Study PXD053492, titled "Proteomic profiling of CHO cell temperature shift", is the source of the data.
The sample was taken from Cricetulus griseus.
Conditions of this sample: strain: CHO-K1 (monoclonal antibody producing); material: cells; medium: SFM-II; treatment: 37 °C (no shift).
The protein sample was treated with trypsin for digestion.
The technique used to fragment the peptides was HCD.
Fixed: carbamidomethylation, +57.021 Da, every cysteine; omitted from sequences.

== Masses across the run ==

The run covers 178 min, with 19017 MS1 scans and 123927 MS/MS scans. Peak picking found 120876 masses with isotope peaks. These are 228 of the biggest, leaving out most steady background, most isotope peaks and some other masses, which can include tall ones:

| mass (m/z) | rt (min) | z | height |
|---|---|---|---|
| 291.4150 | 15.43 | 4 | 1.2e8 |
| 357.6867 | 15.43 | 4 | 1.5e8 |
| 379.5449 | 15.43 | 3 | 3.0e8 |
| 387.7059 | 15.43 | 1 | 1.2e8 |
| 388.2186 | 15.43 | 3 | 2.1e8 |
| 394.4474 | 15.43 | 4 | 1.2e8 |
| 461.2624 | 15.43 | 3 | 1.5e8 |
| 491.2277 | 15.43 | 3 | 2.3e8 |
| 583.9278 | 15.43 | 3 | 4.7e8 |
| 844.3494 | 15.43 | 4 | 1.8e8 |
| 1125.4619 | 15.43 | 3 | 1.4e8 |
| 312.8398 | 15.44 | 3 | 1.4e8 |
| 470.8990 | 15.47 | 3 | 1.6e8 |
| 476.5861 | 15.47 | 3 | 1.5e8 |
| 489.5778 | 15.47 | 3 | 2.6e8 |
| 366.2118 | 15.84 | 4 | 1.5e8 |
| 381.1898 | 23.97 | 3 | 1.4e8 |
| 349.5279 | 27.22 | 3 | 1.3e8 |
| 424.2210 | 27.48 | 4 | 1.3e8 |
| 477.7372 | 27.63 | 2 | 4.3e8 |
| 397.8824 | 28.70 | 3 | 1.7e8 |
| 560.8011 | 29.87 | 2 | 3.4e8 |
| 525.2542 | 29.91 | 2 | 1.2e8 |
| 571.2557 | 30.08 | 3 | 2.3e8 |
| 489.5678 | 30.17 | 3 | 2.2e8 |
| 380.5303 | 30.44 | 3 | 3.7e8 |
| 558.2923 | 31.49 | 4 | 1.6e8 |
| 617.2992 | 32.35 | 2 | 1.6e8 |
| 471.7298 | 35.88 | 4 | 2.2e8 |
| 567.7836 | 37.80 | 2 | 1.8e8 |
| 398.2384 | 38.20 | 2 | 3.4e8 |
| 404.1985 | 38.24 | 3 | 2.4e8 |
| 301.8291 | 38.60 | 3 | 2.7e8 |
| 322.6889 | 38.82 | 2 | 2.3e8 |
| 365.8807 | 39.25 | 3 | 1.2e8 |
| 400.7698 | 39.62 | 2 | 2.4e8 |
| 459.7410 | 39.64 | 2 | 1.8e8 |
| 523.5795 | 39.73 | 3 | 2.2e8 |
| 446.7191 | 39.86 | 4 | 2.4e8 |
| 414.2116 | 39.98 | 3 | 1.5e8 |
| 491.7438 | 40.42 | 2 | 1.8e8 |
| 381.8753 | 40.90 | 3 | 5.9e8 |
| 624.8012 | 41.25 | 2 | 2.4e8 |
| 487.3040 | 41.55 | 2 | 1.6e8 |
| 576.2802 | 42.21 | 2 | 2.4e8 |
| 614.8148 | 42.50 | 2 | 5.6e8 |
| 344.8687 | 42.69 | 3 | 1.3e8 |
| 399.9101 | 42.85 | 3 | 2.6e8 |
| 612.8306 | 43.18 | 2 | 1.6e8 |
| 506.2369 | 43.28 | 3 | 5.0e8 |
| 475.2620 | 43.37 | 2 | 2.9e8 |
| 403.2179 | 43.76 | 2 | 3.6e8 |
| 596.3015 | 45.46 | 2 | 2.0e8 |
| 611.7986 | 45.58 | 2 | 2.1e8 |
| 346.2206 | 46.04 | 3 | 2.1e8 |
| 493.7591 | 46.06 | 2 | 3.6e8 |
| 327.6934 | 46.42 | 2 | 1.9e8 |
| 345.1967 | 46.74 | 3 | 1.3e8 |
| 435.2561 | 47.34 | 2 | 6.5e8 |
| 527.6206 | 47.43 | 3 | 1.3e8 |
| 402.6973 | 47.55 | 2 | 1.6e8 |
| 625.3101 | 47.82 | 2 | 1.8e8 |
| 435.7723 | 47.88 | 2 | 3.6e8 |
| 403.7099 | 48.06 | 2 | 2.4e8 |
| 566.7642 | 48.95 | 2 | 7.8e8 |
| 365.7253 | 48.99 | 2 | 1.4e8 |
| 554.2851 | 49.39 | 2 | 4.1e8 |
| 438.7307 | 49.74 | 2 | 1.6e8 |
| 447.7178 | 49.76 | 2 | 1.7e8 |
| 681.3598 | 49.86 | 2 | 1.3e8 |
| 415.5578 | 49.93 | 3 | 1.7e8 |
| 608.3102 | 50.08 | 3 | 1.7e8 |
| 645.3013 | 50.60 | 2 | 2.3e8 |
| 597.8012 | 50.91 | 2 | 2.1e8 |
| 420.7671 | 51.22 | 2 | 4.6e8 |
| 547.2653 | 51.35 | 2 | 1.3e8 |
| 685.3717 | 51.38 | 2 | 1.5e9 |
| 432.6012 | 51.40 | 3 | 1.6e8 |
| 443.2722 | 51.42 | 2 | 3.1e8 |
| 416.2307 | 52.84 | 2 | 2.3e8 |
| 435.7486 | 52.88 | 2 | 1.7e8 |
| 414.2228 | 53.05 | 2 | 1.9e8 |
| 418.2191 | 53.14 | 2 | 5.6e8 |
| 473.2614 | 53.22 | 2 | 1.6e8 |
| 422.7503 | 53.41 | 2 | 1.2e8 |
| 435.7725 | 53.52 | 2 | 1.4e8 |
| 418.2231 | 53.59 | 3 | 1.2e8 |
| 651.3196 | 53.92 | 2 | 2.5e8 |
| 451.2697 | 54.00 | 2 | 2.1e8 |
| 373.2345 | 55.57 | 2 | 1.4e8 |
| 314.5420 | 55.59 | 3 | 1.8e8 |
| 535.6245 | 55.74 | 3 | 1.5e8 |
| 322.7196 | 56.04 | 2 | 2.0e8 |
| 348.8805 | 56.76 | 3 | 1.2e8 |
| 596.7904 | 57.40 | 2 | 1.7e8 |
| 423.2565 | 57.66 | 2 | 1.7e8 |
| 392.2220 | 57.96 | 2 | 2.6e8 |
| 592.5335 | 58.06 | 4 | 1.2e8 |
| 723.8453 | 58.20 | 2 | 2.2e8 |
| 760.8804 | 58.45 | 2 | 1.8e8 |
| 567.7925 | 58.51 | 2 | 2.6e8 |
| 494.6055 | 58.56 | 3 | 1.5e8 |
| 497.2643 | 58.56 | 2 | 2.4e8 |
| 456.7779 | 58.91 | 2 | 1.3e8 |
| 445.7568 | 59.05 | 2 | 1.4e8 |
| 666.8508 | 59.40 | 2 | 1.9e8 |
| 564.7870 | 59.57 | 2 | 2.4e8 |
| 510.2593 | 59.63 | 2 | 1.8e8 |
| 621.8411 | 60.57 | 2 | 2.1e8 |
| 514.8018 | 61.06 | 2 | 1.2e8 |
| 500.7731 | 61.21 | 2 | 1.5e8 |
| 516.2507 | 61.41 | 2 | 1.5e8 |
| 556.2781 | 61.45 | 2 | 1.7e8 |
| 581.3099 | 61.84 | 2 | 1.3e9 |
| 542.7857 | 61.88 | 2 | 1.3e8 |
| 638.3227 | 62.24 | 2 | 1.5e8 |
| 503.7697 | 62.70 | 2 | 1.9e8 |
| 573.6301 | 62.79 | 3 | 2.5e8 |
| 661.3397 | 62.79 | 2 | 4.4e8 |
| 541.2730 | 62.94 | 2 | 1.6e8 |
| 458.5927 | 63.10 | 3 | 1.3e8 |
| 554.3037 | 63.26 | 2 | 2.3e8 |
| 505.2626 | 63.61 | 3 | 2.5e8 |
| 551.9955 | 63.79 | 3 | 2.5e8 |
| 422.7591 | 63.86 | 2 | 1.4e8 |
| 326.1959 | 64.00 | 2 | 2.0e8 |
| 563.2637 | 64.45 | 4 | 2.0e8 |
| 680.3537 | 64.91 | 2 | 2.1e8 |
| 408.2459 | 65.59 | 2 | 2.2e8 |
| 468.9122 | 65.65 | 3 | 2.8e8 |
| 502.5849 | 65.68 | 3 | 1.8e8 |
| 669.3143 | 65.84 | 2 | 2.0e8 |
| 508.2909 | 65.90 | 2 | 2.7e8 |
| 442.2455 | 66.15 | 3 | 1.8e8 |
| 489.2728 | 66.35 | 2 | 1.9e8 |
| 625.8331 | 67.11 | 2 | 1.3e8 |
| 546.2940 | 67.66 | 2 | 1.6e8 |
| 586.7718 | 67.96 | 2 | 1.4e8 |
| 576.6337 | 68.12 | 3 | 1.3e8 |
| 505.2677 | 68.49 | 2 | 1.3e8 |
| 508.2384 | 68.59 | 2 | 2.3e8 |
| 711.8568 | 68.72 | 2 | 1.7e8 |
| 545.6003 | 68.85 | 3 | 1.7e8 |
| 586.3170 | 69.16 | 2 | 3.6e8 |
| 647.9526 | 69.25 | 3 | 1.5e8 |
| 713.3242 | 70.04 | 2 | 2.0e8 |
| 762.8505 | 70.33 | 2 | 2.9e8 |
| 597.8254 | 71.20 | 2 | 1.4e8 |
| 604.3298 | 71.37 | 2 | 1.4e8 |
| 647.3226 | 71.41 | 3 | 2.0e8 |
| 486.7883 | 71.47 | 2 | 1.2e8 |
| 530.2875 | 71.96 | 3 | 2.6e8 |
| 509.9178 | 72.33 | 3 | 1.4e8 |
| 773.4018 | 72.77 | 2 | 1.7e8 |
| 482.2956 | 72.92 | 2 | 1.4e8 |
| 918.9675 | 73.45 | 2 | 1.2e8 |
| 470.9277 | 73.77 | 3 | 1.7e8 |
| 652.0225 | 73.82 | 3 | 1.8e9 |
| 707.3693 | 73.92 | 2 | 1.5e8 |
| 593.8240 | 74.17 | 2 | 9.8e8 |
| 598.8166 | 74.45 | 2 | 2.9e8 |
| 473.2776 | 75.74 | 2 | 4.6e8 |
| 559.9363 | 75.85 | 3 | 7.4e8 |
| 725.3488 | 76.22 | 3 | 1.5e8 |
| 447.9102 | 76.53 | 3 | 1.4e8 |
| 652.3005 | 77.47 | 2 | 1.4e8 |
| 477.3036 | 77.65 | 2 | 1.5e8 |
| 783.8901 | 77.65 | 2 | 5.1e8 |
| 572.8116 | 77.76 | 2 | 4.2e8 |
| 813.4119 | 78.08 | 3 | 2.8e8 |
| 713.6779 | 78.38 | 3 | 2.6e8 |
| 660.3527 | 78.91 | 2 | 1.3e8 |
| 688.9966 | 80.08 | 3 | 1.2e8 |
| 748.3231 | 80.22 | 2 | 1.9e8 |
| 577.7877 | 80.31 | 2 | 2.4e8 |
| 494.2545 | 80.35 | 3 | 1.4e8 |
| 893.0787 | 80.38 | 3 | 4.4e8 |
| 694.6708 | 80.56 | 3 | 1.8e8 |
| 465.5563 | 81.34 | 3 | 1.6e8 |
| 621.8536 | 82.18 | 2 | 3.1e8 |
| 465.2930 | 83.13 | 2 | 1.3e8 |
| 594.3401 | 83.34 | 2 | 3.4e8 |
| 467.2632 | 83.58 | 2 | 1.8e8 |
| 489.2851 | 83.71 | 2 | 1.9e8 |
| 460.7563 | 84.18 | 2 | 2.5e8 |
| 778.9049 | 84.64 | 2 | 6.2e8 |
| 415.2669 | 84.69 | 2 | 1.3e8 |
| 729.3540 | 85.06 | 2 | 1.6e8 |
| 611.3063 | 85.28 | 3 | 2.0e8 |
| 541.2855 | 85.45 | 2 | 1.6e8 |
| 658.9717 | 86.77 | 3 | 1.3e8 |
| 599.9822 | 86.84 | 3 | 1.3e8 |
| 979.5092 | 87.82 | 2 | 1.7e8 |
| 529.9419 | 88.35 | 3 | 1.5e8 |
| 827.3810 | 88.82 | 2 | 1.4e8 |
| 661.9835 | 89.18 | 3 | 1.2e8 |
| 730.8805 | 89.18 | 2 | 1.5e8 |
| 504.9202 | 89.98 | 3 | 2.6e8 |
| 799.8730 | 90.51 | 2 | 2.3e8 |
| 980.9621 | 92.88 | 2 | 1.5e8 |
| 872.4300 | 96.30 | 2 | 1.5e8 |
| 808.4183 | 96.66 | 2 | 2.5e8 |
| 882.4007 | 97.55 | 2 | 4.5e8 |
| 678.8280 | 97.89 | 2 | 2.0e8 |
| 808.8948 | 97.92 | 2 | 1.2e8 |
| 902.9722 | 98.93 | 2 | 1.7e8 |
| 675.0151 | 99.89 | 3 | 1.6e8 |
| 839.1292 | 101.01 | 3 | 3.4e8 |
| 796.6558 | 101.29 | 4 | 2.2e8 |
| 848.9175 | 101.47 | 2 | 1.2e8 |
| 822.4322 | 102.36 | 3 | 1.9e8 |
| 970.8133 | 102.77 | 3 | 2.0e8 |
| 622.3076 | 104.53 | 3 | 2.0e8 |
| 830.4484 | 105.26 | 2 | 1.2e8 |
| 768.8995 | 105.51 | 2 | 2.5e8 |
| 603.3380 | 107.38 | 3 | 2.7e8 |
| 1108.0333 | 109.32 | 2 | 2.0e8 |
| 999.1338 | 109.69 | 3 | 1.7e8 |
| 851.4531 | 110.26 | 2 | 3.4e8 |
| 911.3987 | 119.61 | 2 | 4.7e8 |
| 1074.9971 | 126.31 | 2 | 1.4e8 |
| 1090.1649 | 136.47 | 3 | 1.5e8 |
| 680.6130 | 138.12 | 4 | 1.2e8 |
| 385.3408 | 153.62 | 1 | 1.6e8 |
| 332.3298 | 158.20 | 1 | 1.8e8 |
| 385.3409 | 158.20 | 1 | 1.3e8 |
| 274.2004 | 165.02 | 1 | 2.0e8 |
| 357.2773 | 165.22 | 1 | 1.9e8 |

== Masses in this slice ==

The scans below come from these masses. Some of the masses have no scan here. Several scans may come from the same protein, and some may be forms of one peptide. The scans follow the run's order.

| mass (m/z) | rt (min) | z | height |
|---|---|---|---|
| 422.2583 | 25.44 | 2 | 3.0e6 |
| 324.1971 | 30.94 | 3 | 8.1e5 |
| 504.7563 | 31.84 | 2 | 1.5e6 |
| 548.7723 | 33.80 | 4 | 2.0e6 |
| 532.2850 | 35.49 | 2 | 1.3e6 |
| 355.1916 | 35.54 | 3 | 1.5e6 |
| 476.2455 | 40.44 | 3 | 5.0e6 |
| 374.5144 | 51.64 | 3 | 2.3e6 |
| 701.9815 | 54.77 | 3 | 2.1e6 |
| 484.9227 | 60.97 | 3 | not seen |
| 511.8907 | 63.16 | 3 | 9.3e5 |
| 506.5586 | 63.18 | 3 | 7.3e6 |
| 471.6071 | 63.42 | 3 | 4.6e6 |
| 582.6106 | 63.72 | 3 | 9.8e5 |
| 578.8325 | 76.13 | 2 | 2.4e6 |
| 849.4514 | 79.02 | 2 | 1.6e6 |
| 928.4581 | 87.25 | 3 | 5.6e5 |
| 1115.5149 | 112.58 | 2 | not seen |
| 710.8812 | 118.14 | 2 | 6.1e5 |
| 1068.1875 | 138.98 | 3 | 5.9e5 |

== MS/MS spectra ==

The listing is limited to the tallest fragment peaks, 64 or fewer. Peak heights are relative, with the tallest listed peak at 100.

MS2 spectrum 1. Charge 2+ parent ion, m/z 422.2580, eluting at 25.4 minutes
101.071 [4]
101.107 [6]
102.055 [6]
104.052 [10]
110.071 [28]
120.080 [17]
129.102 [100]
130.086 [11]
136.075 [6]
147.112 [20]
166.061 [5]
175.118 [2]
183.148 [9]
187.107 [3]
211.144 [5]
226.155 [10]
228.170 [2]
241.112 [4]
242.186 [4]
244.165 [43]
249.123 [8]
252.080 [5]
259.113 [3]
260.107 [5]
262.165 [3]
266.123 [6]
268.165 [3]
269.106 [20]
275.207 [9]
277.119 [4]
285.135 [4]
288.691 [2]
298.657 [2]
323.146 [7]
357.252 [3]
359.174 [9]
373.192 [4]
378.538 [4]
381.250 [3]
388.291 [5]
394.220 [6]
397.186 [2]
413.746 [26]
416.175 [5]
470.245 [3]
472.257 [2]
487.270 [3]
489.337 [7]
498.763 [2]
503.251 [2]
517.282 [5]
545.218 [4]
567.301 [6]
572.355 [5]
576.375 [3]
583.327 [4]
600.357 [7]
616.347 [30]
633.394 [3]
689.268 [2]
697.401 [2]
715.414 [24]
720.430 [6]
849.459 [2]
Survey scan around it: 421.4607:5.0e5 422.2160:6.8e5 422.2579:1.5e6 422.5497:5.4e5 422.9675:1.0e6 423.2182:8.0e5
First choice: KVVCIPK
Certainty: near certain, 99%
Ions assigned: 101.107 = a1, 129.102 = y1-H2O, 130.086 = y1-NH3, 147.112 = y1, 211.144 = b2-NH3, 226.155 = y2-H2O, 228.170 = b2, 244.165 = y2, 357.252 = y3, 359.174 = internal VVC, 373.192 = internal VCI, 413.746 = parent-NH3²⁺, 470.245 = b4-NH3, 472.257 = internal VVCI, 487.270 = b4, 517.282 = y4, 572.355 = a5, 583.327 = b5-NH3, 600.357 = b5, 616.347 = y5, 697.401 = b6, 715.414 = y6
Probable co-eluting peptide: MHFESGSTLKK/3 at m/z 422.22, with 269.106 = b2, 275.207 = y2, 388.291 = y3, 416.175 = b3, 489.337 = y4, 545.218 = b4, 576.375 = y5, 633.394 = y6, 689.268 = b6

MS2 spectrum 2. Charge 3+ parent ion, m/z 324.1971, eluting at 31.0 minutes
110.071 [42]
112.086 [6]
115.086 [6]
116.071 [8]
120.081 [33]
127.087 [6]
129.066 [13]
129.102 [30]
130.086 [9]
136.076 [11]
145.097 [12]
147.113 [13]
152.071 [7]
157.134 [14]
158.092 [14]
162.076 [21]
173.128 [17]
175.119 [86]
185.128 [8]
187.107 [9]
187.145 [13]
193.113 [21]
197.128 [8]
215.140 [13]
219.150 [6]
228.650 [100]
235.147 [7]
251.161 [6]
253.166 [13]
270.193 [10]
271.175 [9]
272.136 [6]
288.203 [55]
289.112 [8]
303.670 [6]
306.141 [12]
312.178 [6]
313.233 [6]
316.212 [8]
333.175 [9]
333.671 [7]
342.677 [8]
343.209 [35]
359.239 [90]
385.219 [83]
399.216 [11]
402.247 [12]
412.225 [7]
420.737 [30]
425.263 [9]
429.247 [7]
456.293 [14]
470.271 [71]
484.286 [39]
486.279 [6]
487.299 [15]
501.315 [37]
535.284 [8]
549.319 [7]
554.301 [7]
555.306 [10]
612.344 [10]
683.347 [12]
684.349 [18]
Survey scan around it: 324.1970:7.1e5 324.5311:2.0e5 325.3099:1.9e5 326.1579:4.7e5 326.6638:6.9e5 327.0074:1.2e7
First choice: LRDVQALR
Certainty: near certain, 99%
Ions assigned: 112.086 = R-NH3 immonium, 127.087 = b2-NH3²⁺, 157.134 = internal AL-CO, 158.092 = y1-NH3, 175.119 = y1, 185.128 = internal AL, 193.113 = b3²⁺, 253.166 = b2-NH3, 270.193 = b2, 271.175 = y2-NH3, 272.136 = internal RD, 288.203 = y2, 359.239 = y3, 385.219 = b3, 420.737 = y7-NH3²⁺, 429.247 = y7²⁺, 456.293 = a4, 470.271 = y4-NH3, 484.286 = b4, 487.299 = y4, 612.344 = b5

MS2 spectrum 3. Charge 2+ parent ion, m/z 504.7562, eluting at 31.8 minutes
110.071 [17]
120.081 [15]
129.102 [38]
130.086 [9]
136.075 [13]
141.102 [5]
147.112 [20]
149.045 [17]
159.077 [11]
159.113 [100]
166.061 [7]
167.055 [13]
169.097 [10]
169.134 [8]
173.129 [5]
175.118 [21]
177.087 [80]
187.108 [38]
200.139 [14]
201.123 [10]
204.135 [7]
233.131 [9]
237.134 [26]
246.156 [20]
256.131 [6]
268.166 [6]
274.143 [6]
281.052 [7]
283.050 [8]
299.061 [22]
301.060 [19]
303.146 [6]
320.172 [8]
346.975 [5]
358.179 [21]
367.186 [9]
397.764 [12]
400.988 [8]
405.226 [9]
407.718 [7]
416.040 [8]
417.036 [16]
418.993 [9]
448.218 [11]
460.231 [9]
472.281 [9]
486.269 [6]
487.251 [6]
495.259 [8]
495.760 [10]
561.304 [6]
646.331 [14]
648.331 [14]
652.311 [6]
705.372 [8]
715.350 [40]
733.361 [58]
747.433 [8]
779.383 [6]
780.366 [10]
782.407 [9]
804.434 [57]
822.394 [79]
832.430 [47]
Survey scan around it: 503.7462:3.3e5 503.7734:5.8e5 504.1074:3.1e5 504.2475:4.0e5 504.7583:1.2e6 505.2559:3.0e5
First choice: YRPASASVSA
Certainty: near certain, 99%
Ions assigned: 136.075 = Y immonium, 159.077 = y2-H2O, 177.087 = y2, 256.131 = internal PAS, 303.146 = b2-NH3, 320.172 = b2, 358.179 = b7-H2O²⁺, 367.186 = b7²⁺, 407.718 = b8-H2O²⁺, 460.231 = b9²⁺, 495.760 = parent-H2O²⁺, 646.331 = b6, 705.372 = a7, 715.350 = b7-H2O, 733.361 = b7, 804.434 = a8, 832.430 = b8

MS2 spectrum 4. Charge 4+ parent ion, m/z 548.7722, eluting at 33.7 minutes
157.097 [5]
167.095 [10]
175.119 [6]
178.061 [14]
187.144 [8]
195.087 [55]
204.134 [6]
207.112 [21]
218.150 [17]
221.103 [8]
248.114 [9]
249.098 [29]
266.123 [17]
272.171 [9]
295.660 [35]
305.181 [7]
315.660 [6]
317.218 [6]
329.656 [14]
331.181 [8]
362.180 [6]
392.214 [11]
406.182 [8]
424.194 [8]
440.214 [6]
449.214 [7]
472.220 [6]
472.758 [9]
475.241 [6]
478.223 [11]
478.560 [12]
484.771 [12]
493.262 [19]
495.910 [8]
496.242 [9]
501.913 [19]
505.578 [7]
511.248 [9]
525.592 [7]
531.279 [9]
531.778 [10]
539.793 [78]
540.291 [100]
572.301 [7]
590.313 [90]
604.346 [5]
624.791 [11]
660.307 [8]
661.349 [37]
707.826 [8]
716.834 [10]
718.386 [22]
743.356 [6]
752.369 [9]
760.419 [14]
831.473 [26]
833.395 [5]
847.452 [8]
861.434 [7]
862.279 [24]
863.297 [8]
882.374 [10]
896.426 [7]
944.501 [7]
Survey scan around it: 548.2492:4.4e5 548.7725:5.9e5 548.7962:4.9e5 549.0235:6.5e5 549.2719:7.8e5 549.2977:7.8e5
First choice: GHASAPHFGKEEPSVAPTSTGK
Certainty: near certain, 99%
Ions assigned: 167.095 = a2, 195.087 = b2, 204.134 = y2, 248.114 = b3-H2O, 266.123 = b3, 295.660 = y6²⁺, 305.181 = y3, 329.656 = b7²⁺, 331.181 = y7²⁺, 392.214 = y4, 406.182 = b5-H2O, 424.194 = b5, 449.214 = b13³⁺, 472.758 = y10²⁺, 478.223 = b14³⁺, 478.560 = b14³⁺ M+1, 493.262 = y5, 511.248 = b15³⁺, 572.301 = y6-H2O, 590.313 = y6, 624.791 = b12²⁺, 661.349 = y7, 707.826 = b14-H2O²⁺, 716.834 = b14²⁺, 760.419 = y8, 847.452 = y9, 944.501 = y10
Probable co-eluting peptide: QHINTWVAK/2 at m/z 548.80, with 218.150 = y2, 317.218 = y3, 604.346 = y5, 718.386 = y6, 831.473 = y7

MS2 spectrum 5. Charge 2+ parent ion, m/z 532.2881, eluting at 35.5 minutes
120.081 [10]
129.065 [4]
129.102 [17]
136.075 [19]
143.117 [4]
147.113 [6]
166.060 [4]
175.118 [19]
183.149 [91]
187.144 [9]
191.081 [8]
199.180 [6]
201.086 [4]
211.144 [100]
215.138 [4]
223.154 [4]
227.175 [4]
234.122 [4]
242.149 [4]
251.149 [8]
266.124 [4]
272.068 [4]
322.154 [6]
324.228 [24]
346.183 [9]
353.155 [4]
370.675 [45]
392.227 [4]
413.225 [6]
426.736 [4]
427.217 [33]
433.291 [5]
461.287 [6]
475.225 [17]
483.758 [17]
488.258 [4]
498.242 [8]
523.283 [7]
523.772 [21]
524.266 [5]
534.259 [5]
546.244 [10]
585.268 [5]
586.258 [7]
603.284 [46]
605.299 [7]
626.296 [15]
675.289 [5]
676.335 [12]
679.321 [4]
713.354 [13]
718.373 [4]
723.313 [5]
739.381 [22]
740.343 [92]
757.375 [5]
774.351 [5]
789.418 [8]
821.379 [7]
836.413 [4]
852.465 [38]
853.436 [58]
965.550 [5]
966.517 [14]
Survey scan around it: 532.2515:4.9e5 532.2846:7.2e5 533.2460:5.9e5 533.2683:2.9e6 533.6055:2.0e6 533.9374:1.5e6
First choice: PLIHQEGNR
Certainty: very likely, 90%
Ions assigned: 175.118 = y1, 183.149 = a2, 199.180 = internal LI-CO, 211.144 = b2, 223.154 = internal IH-CO, 227.175 = internal LI, 251.149 = internal IH, 266.124 = internal HQ, 324.228 = b3, 346.183 = y3, 370.675 = y6²⁺, 427.217 = y7²⁺, 433.291 = a4, 461.287 = b4, 475.225 = y4, 483.758 = y8²⁺, 523.283 = parent-H2O²⁺, 523.772 = parent-NH3²⁺, 585.268 = y5-H2O, 586.258 = y5-NH3, 603.284 = y5, 723.313 = y6-NH3, 740.343 = y6, 966.517 = y8

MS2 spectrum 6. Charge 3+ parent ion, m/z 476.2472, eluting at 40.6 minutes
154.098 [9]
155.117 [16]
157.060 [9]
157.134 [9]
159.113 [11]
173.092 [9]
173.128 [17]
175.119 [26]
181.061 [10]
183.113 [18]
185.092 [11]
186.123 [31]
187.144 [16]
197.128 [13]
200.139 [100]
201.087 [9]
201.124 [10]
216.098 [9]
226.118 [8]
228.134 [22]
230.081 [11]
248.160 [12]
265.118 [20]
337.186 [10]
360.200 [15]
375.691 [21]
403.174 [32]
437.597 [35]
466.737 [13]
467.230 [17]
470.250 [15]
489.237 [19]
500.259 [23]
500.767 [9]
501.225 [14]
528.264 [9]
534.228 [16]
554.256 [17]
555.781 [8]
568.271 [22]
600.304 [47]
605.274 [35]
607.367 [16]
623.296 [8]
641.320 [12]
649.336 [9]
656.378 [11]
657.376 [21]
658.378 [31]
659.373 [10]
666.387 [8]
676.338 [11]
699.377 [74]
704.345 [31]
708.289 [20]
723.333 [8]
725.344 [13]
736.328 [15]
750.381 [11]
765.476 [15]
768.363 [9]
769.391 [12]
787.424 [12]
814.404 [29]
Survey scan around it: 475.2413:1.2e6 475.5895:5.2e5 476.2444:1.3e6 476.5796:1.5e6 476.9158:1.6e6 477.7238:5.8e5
First choice: NIAEGKDPLEGQR
Certainty: near certain, 99%
Ions assigned: 175.119 = y1, 200.139 = a2, 228.134 = b2, 360.200 = y3, 489.237 = y4, 500.259 = y9²⁺, 555.781 = y10-H2O²⁺, 600.304 = y11²⁺, 699.377 = y6, 814.404 = y7

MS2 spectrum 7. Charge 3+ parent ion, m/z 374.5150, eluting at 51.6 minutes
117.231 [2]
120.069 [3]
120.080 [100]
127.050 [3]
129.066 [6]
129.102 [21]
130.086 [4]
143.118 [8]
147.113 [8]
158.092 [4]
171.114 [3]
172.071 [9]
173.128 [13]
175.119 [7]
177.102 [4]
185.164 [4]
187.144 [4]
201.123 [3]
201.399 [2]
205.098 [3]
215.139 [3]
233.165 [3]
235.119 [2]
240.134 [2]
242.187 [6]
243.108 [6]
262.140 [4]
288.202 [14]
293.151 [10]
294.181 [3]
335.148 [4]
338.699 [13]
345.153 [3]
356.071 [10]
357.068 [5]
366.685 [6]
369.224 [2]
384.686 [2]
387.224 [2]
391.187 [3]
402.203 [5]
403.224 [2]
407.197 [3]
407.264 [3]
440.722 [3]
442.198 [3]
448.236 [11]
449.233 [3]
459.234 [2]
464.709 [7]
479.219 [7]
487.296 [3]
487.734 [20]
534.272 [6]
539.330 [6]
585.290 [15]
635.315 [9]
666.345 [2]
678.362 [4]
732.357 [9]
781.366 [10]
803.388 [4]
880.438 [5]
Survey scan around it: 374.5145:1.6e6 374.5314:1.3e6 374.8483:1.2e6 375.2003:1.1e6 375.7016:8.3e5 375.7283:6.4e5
First choice: FGNAFHLCR
Certainty: near certain, 99%
Ions assigned: 120.080 = F immonium, 158.092 = y1-NH3, 172.071 = internal GN, 175.119 = y1, 177.102 = a2, 205.098 = b2, 243.108 = internal GNA, 293.151 = y4²⁺, 335.148 = y2, 366.685 = y5²⁺, 402.203 = y6²⁺, 448.236 = y3, 479.219 = y8-NH3²⁺, 487.734 = y8²⁺, 585.290 = y4, 732.357 = y5, 803.388 = y6

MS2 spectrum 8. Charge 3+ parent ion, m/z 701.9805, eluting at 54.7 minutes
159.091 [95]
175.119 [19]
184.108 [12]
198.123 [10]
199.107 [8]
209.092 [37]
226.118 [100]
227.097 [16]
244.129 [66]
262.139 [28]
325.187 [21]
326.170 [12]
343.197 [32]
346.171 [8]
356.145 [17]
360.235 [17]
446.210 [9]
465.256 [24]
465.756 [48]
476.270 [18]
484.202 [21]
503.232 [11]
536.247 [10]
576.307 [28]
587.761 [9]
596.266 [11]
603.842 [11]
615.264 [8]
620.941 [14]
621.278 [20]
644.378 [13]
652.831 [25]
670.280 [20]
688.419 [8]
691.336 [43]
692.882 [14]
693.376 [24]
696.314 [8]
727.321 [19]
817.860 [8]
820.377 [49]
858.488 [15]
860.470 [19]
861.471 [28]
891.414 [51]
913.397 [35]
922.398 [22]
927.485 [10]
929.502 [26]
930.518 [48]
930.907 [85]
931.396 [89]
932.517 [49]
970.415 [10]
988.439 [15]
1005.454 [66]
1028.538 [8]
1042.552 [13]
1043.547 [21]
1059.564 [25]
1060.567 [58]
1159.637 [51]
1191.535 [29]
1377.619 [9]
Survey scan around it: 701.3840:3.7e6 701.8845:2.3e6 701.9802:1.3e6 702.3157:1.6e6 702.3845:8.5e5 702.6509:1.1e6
First choice: DKPEEQWWNAEDSEGKR
Certainty: near certain, 99%
Ions assigned: 159.091 = W immonium, 175.119 = y1, 226.118 = b2-H2O, 244.129 = b2, 346.171 = y6²⁺, 356.145 = internal PEE, 360.235 = y3, 446.210 = y8²⁺, 484.202 = internal PEEQ, 503.232 = y9²⁺, 576.307 = y5, 587.761 = y10-NH3²⁺, 596.266 = y10²⁺, 615.264 = internal QWWN, 620.941 = y15³⁺, 621.278 = y15³⁺ M+1, 670.280 = internal PEEQW, 691.336 = y6, 727.321 = b6, 817.860 = y13²⁺, 820.377 = y7, 891.414 = y8, 913.397 = b7, 922.398 = y15-NH3²⁺, 930.907 = y15²⁺, 988.439 = y9-NH3, 1005.454 = y9, 1191.535 = y10, 1377.619 = y11
Probable co-eluting peptide: DKVQAGDVITIDK/2 at m/z 701.38, with 262.139 = y2, 343.197 = b3, 476.270 = y4, 688.419 = y6, 860.470 = y8, 1059.564 = y10

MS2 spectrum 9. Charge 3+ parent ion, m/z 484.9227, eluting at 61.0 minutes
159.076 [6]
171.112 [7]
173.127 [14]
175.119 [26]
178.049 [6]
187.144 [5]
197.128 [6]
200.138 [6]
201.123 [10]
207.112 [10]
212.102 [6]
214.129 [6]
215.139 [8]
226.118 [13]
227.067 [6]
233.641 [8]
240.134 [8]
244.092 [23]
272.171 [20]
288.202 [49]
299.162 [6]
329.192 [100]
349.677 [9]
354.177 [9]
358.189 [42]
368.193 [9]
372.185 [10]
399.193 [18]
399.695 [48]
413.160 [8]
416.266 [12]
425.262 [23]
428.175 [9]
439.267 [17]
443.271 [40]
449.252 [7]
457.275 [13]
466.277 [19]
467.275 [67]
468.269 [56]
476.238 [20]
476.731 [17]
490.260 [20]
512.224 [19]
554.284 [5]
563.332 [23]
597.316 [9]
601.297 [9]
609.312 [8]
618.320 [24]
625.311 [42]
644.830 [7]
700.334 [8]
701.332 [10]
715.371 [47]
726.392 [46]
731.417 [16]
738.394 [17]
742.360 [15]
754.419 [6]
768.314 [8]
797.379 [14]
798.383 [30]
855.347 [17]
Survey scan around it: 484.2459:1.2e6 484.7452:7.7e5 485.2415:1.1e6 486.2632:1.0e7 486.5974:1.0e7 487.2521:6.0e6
First choice: SMGHVLIPQSDLR
Certainty: near certain, 99%
Ions assigned: 175.119 = y1, 288.202 = y2, 349.677 = y6-NH3²⁺, 358.189 = y6²⁺, 413.160 = b4, 428.175 = internal PQSD, 490.260 = y4, 512.224 = b5, 597.316 = a6, 601.297 = y5-NH3, 618.320 = y5, 625.311 = b6, 715.371 = y6, 738.394 = b7

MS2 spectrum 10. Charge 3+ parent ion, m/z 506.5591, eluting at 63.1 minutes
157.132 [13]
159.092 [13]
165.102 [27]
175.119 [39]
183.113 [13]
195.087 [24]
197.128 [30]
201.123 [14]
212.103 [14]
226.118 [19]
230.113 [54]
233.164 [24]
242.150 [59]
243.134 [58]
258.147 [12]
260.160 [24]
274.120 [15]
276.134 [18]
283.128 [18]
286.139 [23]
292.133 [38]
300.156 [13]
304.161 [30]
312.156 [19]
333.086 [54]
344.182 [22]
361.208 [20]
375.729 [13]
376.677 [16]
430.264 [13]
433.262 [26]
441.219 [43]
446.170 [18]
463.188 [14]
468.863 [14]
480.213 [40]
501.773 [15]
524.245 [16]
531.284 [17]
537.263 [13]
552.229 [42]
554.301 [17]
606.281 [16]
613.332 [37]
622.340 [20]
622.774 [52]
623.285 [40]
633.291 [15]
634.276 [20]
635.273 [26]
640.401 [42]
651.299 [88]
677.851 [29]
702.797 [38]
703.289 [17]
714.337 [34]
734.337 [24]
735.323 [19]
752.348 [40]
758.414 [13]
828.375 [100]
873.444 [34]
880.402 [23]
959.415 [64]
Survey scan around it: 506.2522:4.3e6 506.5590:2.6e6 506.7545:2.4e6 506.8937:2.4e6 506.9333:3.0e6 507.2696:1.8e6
First choice: LCGDLMNCLHER
Certainty: near certain, 99%
Ions assigned: 175.119 = y1, 274.120 = b2, 286.139 = internal GDL, 304.161 = y2, 333.086 = internal CGD, 441.219 = y3, 446.170 = b4, 468.863 = y11³⁺, 480.213 = y7²⁺, 554.301 = y4, 622.774 = y10²⁺, 702.797 = y11²⁺, 714.337 = y5, 828.375 = y6, 959.415 = y7

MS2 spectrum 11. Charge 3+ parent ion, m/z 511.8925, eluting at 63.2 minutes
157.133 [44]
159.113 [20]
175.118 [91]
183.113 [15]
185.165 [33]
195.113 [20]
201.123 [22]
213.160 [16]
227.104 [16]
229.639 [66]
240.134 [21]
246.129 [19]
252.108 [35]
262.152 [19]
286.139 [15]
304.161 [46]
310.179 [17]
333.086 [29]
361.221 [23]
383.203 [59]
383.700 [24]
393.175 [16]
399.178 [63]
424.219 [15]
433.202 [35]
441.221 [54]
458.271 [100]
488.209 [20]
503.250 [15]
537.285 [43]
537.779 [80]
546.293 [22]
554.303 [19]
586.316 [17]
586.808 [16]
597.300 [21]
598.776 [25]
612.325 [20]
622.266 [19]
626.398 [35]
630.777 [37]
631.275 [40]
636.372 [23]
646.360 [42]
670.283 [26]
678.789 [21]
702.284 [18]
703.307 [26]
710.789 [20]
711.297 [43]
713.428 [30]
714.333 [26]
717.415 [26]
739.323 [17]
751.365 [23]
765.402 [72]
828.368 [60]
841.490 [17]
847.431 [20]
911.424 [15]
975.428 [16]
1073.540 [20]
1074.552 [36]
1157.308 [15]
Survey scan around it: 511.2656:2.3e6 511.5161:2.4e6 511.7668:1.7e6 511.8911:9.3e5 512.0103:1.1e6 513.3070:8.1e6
Relative to scan 10, the neutral mass is about 16.00 Da heavier. Recurring here: that scan's y1, y2, y3, y4, y5 and y6. Moved by the same mass, divided by the ion's charge: scan 10's y7²⁺ to 488.209, y10²⁺ to 630.777, y11²⁺ to 710.789.
First choice: LCGDLM[+15.9949]NCLHER
Certainty: near certain, 99%
Ions assigned: 175.118 = y1, 246.129 = a2, 286.139 = internal GDL, 304.161 = y2, 333.086 = internal CGD, 441.221 = y3, 488.209 = y7²⁺, 554.303 = y4, 598.776 = y10-CH4SO²⁺, 622.266 = y10-NH3²⁺, 630.777 = y10²⁺, 631.275 = y10²⁺ M+1, 678.789 = y11-CH4SO²⁺, 702.284 = y11-NH3²⁺, 710.789 = y11²⁺, 714.333 = y5, 828.368 = y6

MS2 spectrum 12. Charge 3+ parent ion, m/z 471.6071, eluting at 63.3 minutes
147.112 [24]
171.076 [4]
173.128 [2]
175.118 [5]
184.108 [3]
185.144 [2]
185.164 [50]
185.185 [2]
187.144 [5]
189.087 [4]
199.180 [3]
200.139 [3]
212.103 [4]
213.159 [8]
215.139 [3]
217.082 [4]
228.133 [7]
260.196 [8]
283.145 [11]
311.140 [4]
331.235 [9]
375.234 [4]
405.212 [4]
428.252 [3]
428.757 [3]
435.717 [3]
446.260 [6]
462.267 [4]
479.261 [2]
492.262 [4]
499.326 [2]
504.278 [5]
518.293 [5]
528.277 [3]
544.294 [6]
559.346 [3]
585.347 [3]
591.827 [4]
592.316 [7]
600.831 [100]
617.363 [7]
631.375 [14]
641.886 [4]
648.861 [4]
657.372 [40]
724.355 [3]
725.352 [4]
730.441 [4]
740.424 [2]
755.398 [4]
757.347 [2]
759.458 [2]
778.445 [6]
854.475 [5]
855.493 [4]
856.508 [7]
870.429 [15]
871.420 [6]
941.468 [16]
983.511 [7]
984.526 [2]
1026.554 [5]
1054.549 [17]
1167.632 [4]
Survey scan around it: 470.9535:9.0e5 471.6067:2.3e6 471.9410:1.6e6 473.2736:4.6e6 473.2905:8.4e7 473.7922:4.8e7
First choice: VILREENLDALK
Certainty: near certain, 99%
Ions assigned: 147.112 = y1, 185.164 = a2, 200.139 = internal NL-CO, 213.159 = b2, 228.133 = internal NL, 260.196 = y2, 331.235 = y3, 428.252 = y4-H2O, 446.260 = y4, 528.277 = internal LREE, 544.294 = y9²⁺, 559.346 = y5, 591.827 = y10-H2O²⁺, 592.316 = y10-NH3²⁺, 600.831 = y10²⁺, 648.861 = y11-NH3²⁺, 657.372 = y11²⁺, 740.424 = b6, 854.475 = b7

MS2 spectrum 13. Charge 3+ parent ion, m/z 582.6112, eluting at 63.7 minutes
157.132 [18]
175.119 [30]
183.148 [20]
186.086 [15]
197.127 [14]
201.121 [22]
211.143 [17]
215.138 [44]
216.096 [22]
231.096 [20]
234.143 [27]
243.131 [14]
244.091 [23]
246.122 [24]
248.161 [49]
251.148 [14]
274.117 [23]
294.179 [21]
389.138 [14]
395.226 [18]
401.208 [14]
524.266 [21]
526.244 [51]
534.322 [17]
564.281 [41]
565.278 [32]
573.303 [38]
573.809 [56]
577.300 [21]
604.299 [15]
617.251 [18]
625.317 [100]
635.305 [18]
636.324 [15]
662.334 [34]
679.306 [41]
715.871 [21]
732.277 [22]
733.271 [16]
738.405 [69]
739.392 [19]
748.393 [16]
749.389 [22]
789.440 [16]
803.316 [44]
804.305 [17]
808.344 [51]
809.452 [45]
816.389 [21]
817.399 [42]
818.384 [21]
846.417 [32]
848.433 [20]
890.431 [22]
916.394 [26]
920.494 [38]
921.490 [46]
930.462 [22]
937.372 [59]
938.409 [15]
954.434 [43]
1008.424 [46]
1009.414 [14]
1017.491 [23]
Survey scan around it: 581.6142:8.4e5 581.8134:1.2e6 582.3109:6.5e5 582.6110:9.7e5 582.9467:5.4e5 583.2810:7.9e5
First choice: KGTNYDEEALTETFK
Certainty: near certain, 99%
Ions assigned: 294.179 = y2, 395.226 = y3, 401.208 = b4, 524.266 = y4, 564.281 = b5, 625.317 = y5, 679.306 = b6, 738.405 = y6, 808.344 = b7, 809.452 = y7, 937.372 = b8, 1008.424 = b9

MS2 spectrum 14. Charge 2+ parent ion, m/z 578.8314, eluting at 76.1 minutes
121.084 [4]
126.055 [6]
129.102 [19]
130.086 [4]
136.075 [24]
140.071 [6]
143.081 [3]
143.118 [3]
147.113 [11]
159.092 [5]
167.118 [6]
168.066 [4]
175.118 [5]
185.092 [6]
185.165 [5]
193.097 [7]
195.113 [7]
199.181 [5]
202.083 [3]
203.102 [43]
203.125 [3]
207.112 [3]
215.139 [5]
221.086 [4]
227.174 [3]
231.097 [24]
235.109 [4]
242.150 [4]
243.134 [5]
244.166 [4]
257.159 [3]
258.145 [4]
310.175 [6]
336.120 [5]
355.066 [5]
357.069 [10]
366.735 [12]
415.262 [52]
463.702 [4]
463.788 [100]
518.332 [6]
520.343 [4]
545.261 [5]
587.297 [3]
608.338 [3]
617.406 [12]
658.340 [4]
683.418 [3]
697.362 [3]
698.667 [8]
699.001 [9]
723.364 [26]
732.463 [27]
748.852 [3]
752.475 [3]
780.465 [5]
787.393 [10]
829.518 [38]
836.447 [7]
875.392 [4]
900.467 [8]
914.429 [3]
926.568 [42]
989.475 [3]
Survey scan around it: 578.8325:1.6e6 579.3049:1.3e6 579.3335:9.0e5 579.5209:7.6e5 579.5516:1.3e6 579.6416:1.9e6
First choice: TEPPPLLVYK
Certainty: near certain, 99%
Ions assigned: 129.102 = y1-H2O, 130.086 = y1-NH3, 136.075 = Y immonium, 147.113 = y1, 167.118 = internal PP-CO, 195.113 = internal PP, 199.181 = internal LL-CO, 203.102 = a2, 227.174 = internal LL, 231.097 = b2, 310.175 = y2, 366.735 = y6²⁺, 415.262 = y7²⁺, 463.788 = y8²⁺, 518.332 = internal PPPLL, 732.463 = y6, 829.518 = y7, 926.568 = y8

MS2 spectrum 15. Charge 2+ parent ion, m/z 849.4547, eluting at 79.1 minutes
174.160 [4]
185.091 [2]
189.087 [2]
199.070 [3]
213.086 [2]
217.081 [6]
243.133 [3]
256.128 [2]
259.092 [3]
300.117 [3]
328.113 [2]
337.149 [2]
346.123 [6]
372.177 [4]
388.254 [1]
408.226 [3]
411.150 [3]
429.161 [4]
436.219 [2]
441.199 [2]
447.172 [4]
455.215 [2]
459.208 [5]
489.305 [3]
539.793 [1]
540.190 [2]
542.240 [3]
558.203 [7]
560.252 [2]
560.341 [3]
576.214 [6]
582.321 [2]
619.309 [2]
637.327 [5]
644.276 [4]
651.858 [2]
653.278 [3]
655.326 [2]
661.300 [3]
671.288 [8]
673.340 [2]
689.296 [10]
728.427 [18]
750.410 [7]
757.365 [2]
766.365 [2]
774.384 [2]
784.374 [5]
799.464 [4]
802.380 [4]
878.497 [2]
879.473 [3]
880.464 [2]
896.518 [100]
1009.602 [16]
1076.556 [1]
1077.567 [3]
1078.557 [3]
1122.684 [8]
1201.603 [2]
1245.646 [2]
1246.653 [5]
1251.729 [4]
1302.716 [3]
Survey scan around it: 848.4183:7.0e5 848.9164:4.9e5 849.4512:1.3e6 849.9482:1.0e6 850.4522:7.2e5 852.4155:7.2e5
First choice: ETSEELLPAPAATQIK
Certainty: very likely, 90%
Ions assigned: 189.087 = internal TS, 199.070 = internal SE-H2O, 213.086 = b2-H2O, 217.081 = internal SE, 243.133 = internal EL, 259.092 = internal EE, 300.117 = b3-H2O, 328.113 = internal SEE-H2O, 346.123 = internal SEE, 372.177 = internal EEL, 388.254 = y3, 408.226 = internal PAPAA, 429.161 = b4-H2O, 447.172 = b4, 459.208 = internal SEEL, 489.305 = y4, 558.203 = b5-H2O, 560.341 = y5, 576.214 = b5, 582.321 = internal PAATQI, 661.300 = a6, 671.288 = b6-H2O, 689.296 = b6, 728.427 = y7, 774.384 = a7, 784.374 = b7-H2O, 799.464 = y8, 802.380 = b7, 896.518 = y9, 1009.602 = y10, 1122.684 = y11, 1251.729 = y12

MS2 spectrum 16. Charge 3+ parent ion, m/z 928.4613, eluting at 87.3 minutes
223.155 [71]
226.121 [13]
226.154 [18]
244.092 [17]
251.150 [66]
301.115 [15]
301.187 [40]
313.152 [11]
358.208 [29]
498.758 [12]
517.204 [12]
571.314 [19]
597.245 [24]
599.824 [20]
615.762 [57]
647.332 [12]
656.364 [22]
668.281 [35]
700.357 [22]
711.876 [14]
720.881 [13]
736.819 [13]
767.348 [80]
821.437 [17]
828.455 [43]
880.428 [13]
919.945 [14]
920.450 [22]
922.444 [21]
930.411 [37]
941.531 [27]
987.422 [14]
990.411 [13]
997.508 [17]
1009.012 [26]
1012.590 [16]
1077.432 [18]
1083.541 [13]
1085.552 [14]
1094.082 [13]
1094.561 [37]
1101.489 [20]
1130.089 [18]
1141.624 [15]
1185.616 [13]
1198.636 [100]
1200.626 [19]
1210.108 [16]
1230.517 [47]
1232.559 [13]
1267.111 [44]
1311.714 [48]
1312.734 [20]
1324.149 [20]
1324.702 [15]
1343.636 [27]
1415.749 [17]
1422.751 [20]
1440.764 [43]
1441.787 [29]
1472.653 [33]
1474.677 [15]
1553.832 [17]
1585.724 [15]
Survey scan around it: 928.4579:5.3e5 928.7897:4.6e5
First choice: HIDCAAVYGNEIEIGEALKENVGPGK
Certainty: near certain, 99%
Ions assigned: 223.155 = a2, 244.092 = internal NE, 251.150 = b2, 301.115 = internal GNE, 301.187 = y3, 358.208 = y4, 571.314 = y6, 597.245 = b5, 599.824 = y12²⁺, 615.762 = b11²⁺, 656.364 = y13²⁺, 668.281 = b6, 700.357 = y7, 711.876 = y14-H2O²⁺, 720.881 = y14²⁺, 736.819 = b13²⁺, 767.348 = b7, 828.455 = y8, 922.444 = parent-H2O³⁺, 930.411 = b8, 941.531 = y9, 987.422 = b9, 1009.012 = y19²⁺, 1012.590 = y10, 1085.552 = y21-NH3²⁺, 1094.082 = y21²⁺, 1101.489 = b10, 1141.624 = y11, 1198.636 = y12, 1230.517 = b11, 1267.111 = y24²⁺, 1311.714 = y13, 1422.751 = y14-H2O, 1440.764 = y14, 1472.653 = b13, 1553.832 = y15, 1585.724 = b14

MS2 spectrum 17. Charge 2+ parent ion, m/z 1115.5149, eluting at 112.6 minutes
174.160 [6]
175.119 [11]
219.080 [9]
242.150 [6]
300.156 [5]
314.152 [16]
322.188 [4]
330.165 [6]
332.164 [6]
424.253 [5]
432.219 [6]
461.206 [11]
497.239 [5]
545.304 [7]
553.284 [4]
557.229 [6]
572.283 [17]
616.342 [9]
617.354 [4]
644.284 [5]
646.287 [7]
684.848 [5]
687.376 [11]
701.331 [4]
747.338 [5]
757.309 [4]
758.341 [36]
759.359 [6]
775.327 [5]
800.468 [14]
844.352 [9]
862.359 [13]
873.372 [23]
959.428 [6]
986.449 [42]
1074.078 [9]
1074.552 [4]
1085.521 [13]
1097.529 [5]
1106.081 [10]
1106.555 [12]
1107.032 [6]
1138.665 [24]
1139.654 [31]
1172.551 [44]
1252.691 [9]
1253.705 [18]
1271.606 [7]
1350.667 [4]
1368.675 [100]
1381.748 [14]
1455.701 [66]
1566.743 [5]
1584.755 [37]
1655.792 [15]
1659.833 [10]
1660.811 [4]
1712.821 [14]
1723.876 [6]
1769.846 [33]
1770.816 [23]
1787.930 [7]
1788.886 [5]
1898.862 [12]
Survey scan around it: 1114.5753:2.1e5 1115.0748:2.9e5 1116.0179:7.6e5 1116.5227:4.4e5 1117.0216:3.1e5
First choice: MSLEGGAESPVSVLDGESYFR
Certainty: near certain, 99%
Ions assigned: 175.119 = y1, 219.080 = b2, 300.156 = internal LEG, 314.152 = b3-H2O, 322.188 = y2, 330.165 = internal SLE, 332.164 = b3, 461.206 = b4, 557.229 = b6-H2O, 572.283 = y4, 646.287 = b7, 684.848 = y12²⁺, 701.331 = y5, 747.338 = a8, 757.309 = b8-H2O, 758.341 = y6, 775.327 = b8, 844.352 = b9-H2O, 862.359 = b9, 873.372 = y7, 959.428 = b10, 986.449 = y8, 1085.521 = y9, 1172.551 = y10, 1271.606 = y11, 1350.667 = y12-H2O, 1368.675 = y12, 1455.701 = y13, 1566.743 = y14-H2O, 1584.755 = y14, 1655.792 = y15, 1712.821 = y16, 1769.846 = y17, 1898.862 = y18

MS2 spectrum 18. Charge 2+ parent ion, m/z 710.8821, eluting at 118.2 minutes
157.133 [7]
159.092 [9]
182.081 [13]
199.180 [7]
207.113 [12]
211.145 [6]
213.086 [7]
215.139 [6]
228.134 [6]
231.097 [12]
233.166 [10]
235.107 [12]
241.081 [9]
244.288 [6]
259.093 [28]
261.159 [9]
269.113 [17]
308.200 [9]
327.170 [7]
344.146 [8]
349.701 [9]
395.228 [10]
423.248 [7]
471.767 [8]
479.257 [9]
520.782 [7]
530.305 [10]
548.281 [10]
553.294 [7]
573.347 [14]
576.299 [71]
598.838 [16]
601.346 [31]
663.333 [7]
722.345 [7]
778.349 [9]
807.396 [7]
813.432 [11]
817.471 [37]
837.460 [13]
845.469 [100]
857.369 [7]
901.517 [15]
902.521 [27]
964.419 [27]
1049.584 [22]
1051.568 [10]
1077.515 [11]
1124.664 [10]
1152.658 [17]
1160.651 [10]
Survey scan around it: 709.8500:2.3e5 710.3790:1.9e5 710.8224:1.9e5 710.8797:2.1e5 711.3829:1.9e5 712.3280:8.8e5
First choice: RFSPIPFPPLSY
Certainty: near certain, 99%
Ions assigned: 182.081 = y1, 269.113 = y2, 308.200 = internal PIP, 349.701 = b6²⁺, 395.228 = internal SPIP, 471.767 = b8²⁺, 479.257 = y4, 573.347 = a5, 576.299 = y5, 601.346 = b5, 817.471 = a7, 845.469 = b7, 1124.664 = a10, 1152.658 = b10

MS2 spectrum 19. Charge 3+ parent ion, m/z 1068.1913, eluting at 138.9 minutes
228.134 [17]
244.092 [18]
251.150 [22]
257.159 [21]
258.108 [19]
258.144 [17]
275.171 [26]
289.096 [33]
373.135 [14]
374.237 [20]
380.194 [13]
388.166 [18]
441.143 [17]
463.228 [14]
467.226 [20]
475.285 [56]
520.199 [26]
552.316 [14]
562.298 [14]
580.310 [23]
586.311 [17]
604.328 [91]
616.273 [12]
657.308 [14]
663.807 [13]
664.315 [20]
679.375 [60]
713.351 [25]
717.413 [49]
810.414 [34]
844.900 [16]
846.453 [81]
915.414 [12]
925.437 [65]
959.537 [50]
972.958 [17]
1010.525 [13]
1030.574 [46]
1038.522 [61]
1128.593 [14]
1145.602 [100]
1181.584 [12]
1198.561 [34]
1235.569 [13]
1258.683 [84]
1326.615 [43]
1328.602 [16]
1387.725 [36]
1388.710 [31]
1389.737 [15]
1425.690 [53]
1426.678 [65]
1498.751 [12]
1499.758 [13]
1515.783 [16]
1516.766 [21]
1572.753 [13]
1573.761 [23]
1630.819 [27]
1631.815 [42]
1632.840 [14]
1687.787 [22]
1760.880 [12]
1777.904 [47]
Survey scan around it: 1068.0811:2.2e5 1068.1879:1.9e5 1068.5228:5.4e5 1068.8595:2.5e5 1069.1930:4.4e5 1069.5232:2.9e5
First choice: IHESIVMDLCQVFDQELDALEIETVQK
Certainty: near certain, 99%
Ions assigned: 228.134 = internal QV, 244.092 = internal DQ, 251.150 = b2, 257.159 = y2-H2O, 258.108 = internal QE, 258.144 = y2-NH3, 275.171 = y2, 289.096 = internal CQ, 373.135 = internal DQE, 374.237 = y3, 380.194 = b3, 388.166 = internal CQV, 463.228 = b8²⁺, 467.226 = b4, 475.285 = y4, 520.199 = internal FDQE, 552.316 = a5, 562.298 = b5-H2O, 580.310 = b5, 586.311 = y5-H2O, 604.328 = y5, 663.807 = b11²⁺, 664.315 = b11²⁺ M+1, 679.375 = b6, 713.351 = b12²⁺, 717.413 = y6, 810.414 = b7, 846.453 = y7, 925.437 = b8, 959.537 = y8, 972.958 = b16²⁺, 1010.525 = a9, 1030.574 = y9, 1038.522 = b9, 1128.593 = y10-NH3, 1145.602 = y10, 1198.561 = b10, 1258.683 = y11, 1326.615 = b11, 1387.725 = y12, 1425.690 = b12, 1498.751 = y13-NH3, 1499.758 = y13-NH3 M+1, 1515.783 = y13, 1572.753 = b13, 1573.761 = b13 M+1, 1630.819 = y14, 1631.815 = y14 M+1, 1687.787 = b14, 1760.880 = y15-NH3, 1777.904 = y15

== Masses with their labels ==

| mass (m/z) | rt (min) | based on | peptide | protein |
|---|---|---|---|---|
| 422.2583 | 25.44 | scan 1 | KVVCIPK | AKR1A1 |
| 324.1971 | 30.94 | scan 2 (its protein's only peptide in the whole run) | LRDVQALR | Ttpal (rests on one peptide) |
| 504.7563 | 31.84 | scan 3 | YRPASASVSA | Crk |
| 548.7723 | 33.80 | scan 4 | GHASAPHFGKEEPSVAPTSTGK | Ndufaf2 |
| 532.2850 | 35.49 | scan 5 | PLIHQEGNR | Aip |
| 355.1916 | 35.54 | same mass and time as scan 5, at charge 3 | PLIHQEGNR | Aip |
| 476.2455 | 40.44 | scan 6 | NIAEGKDPLEGQR | Aip |
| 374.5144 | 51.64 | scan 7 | FGNAFHLCR | Prpf8 |
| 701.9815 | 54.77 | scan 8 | DKPEEQWWNAEDSEGKR | Crk |
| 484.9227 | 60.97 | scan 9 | SMGHVLIPQSDLR | Prpf8 |
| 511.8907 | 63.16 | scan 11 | LCGDLM[+15.9949]NCLHER | Pacsin2 |
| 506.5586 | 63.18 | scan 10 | LCGDLMNCLHER | Pacsin2 |
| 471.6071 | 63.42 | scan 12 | VILREENLDALK | Casp8 |
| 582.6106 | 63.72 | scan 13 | KGTNYDEEALTETFK | Casp8 |
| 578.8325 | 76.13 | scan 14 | TEPPPLLVYK | Prpf8 |
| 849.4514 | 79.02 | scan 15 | ETSEELLPAPAATQIK | Ndufaf2 |
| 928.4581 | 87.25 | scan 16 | HIDCAAVYGNEIEIGEALKENVGPGK | AKR1A1 |
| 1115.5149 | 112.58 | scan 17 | MSLEGGAESPVSVLDGESYFR | Casp8 |
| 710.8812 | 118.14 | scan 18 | RFSPIPFPPLSY | Prpf8 |
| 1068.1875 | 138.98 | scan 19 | IHESIVMDLCQVFDQELDALEIETVQK | Prpf8 |

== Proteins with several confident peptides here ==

- Scans 1 and 16: 2 peptides of Aldo-keto reductase family 1 member A1 (AKR1A1, O70473). These scans cover residues 42-67 and 256-262 of its 324 residues.
- Scans 3 and 8: 2 peptides of Adapter molecule crk (Crk, A0A9J7GGT1). These scans cover residues 163-179 and 190-199 of its 304 residues.
- Scans 4 and 15: 2 peptides of Mimitin, mitochondrial (Ndufaf2, G3GV17). These scans cover residues 114-151 of its 168 residues.
- Scans 5 and 6: 2 peptides of AH receptor-interacting protein (Aip, G3I3Z1). These scans cover residues 107-119 and 180-188 of its 330 residues.
- Scans 7, 9, 14, 18 and 19: 5 peptides of Pre-mRNA-processing-splicing factor 8 (Prpf8, A0A9J7GDA7). These scans cover residues 540-548, 821-832, 945-954, 1329-1341 and 1585-1611 of its 2335 residues.
- Scans 12, 13 and 17: 3 peptides of Caspase-8 (Casp8, B2CMK5). These scans cover residues 151-162, 187-207 and 264-278 of its 481 residues.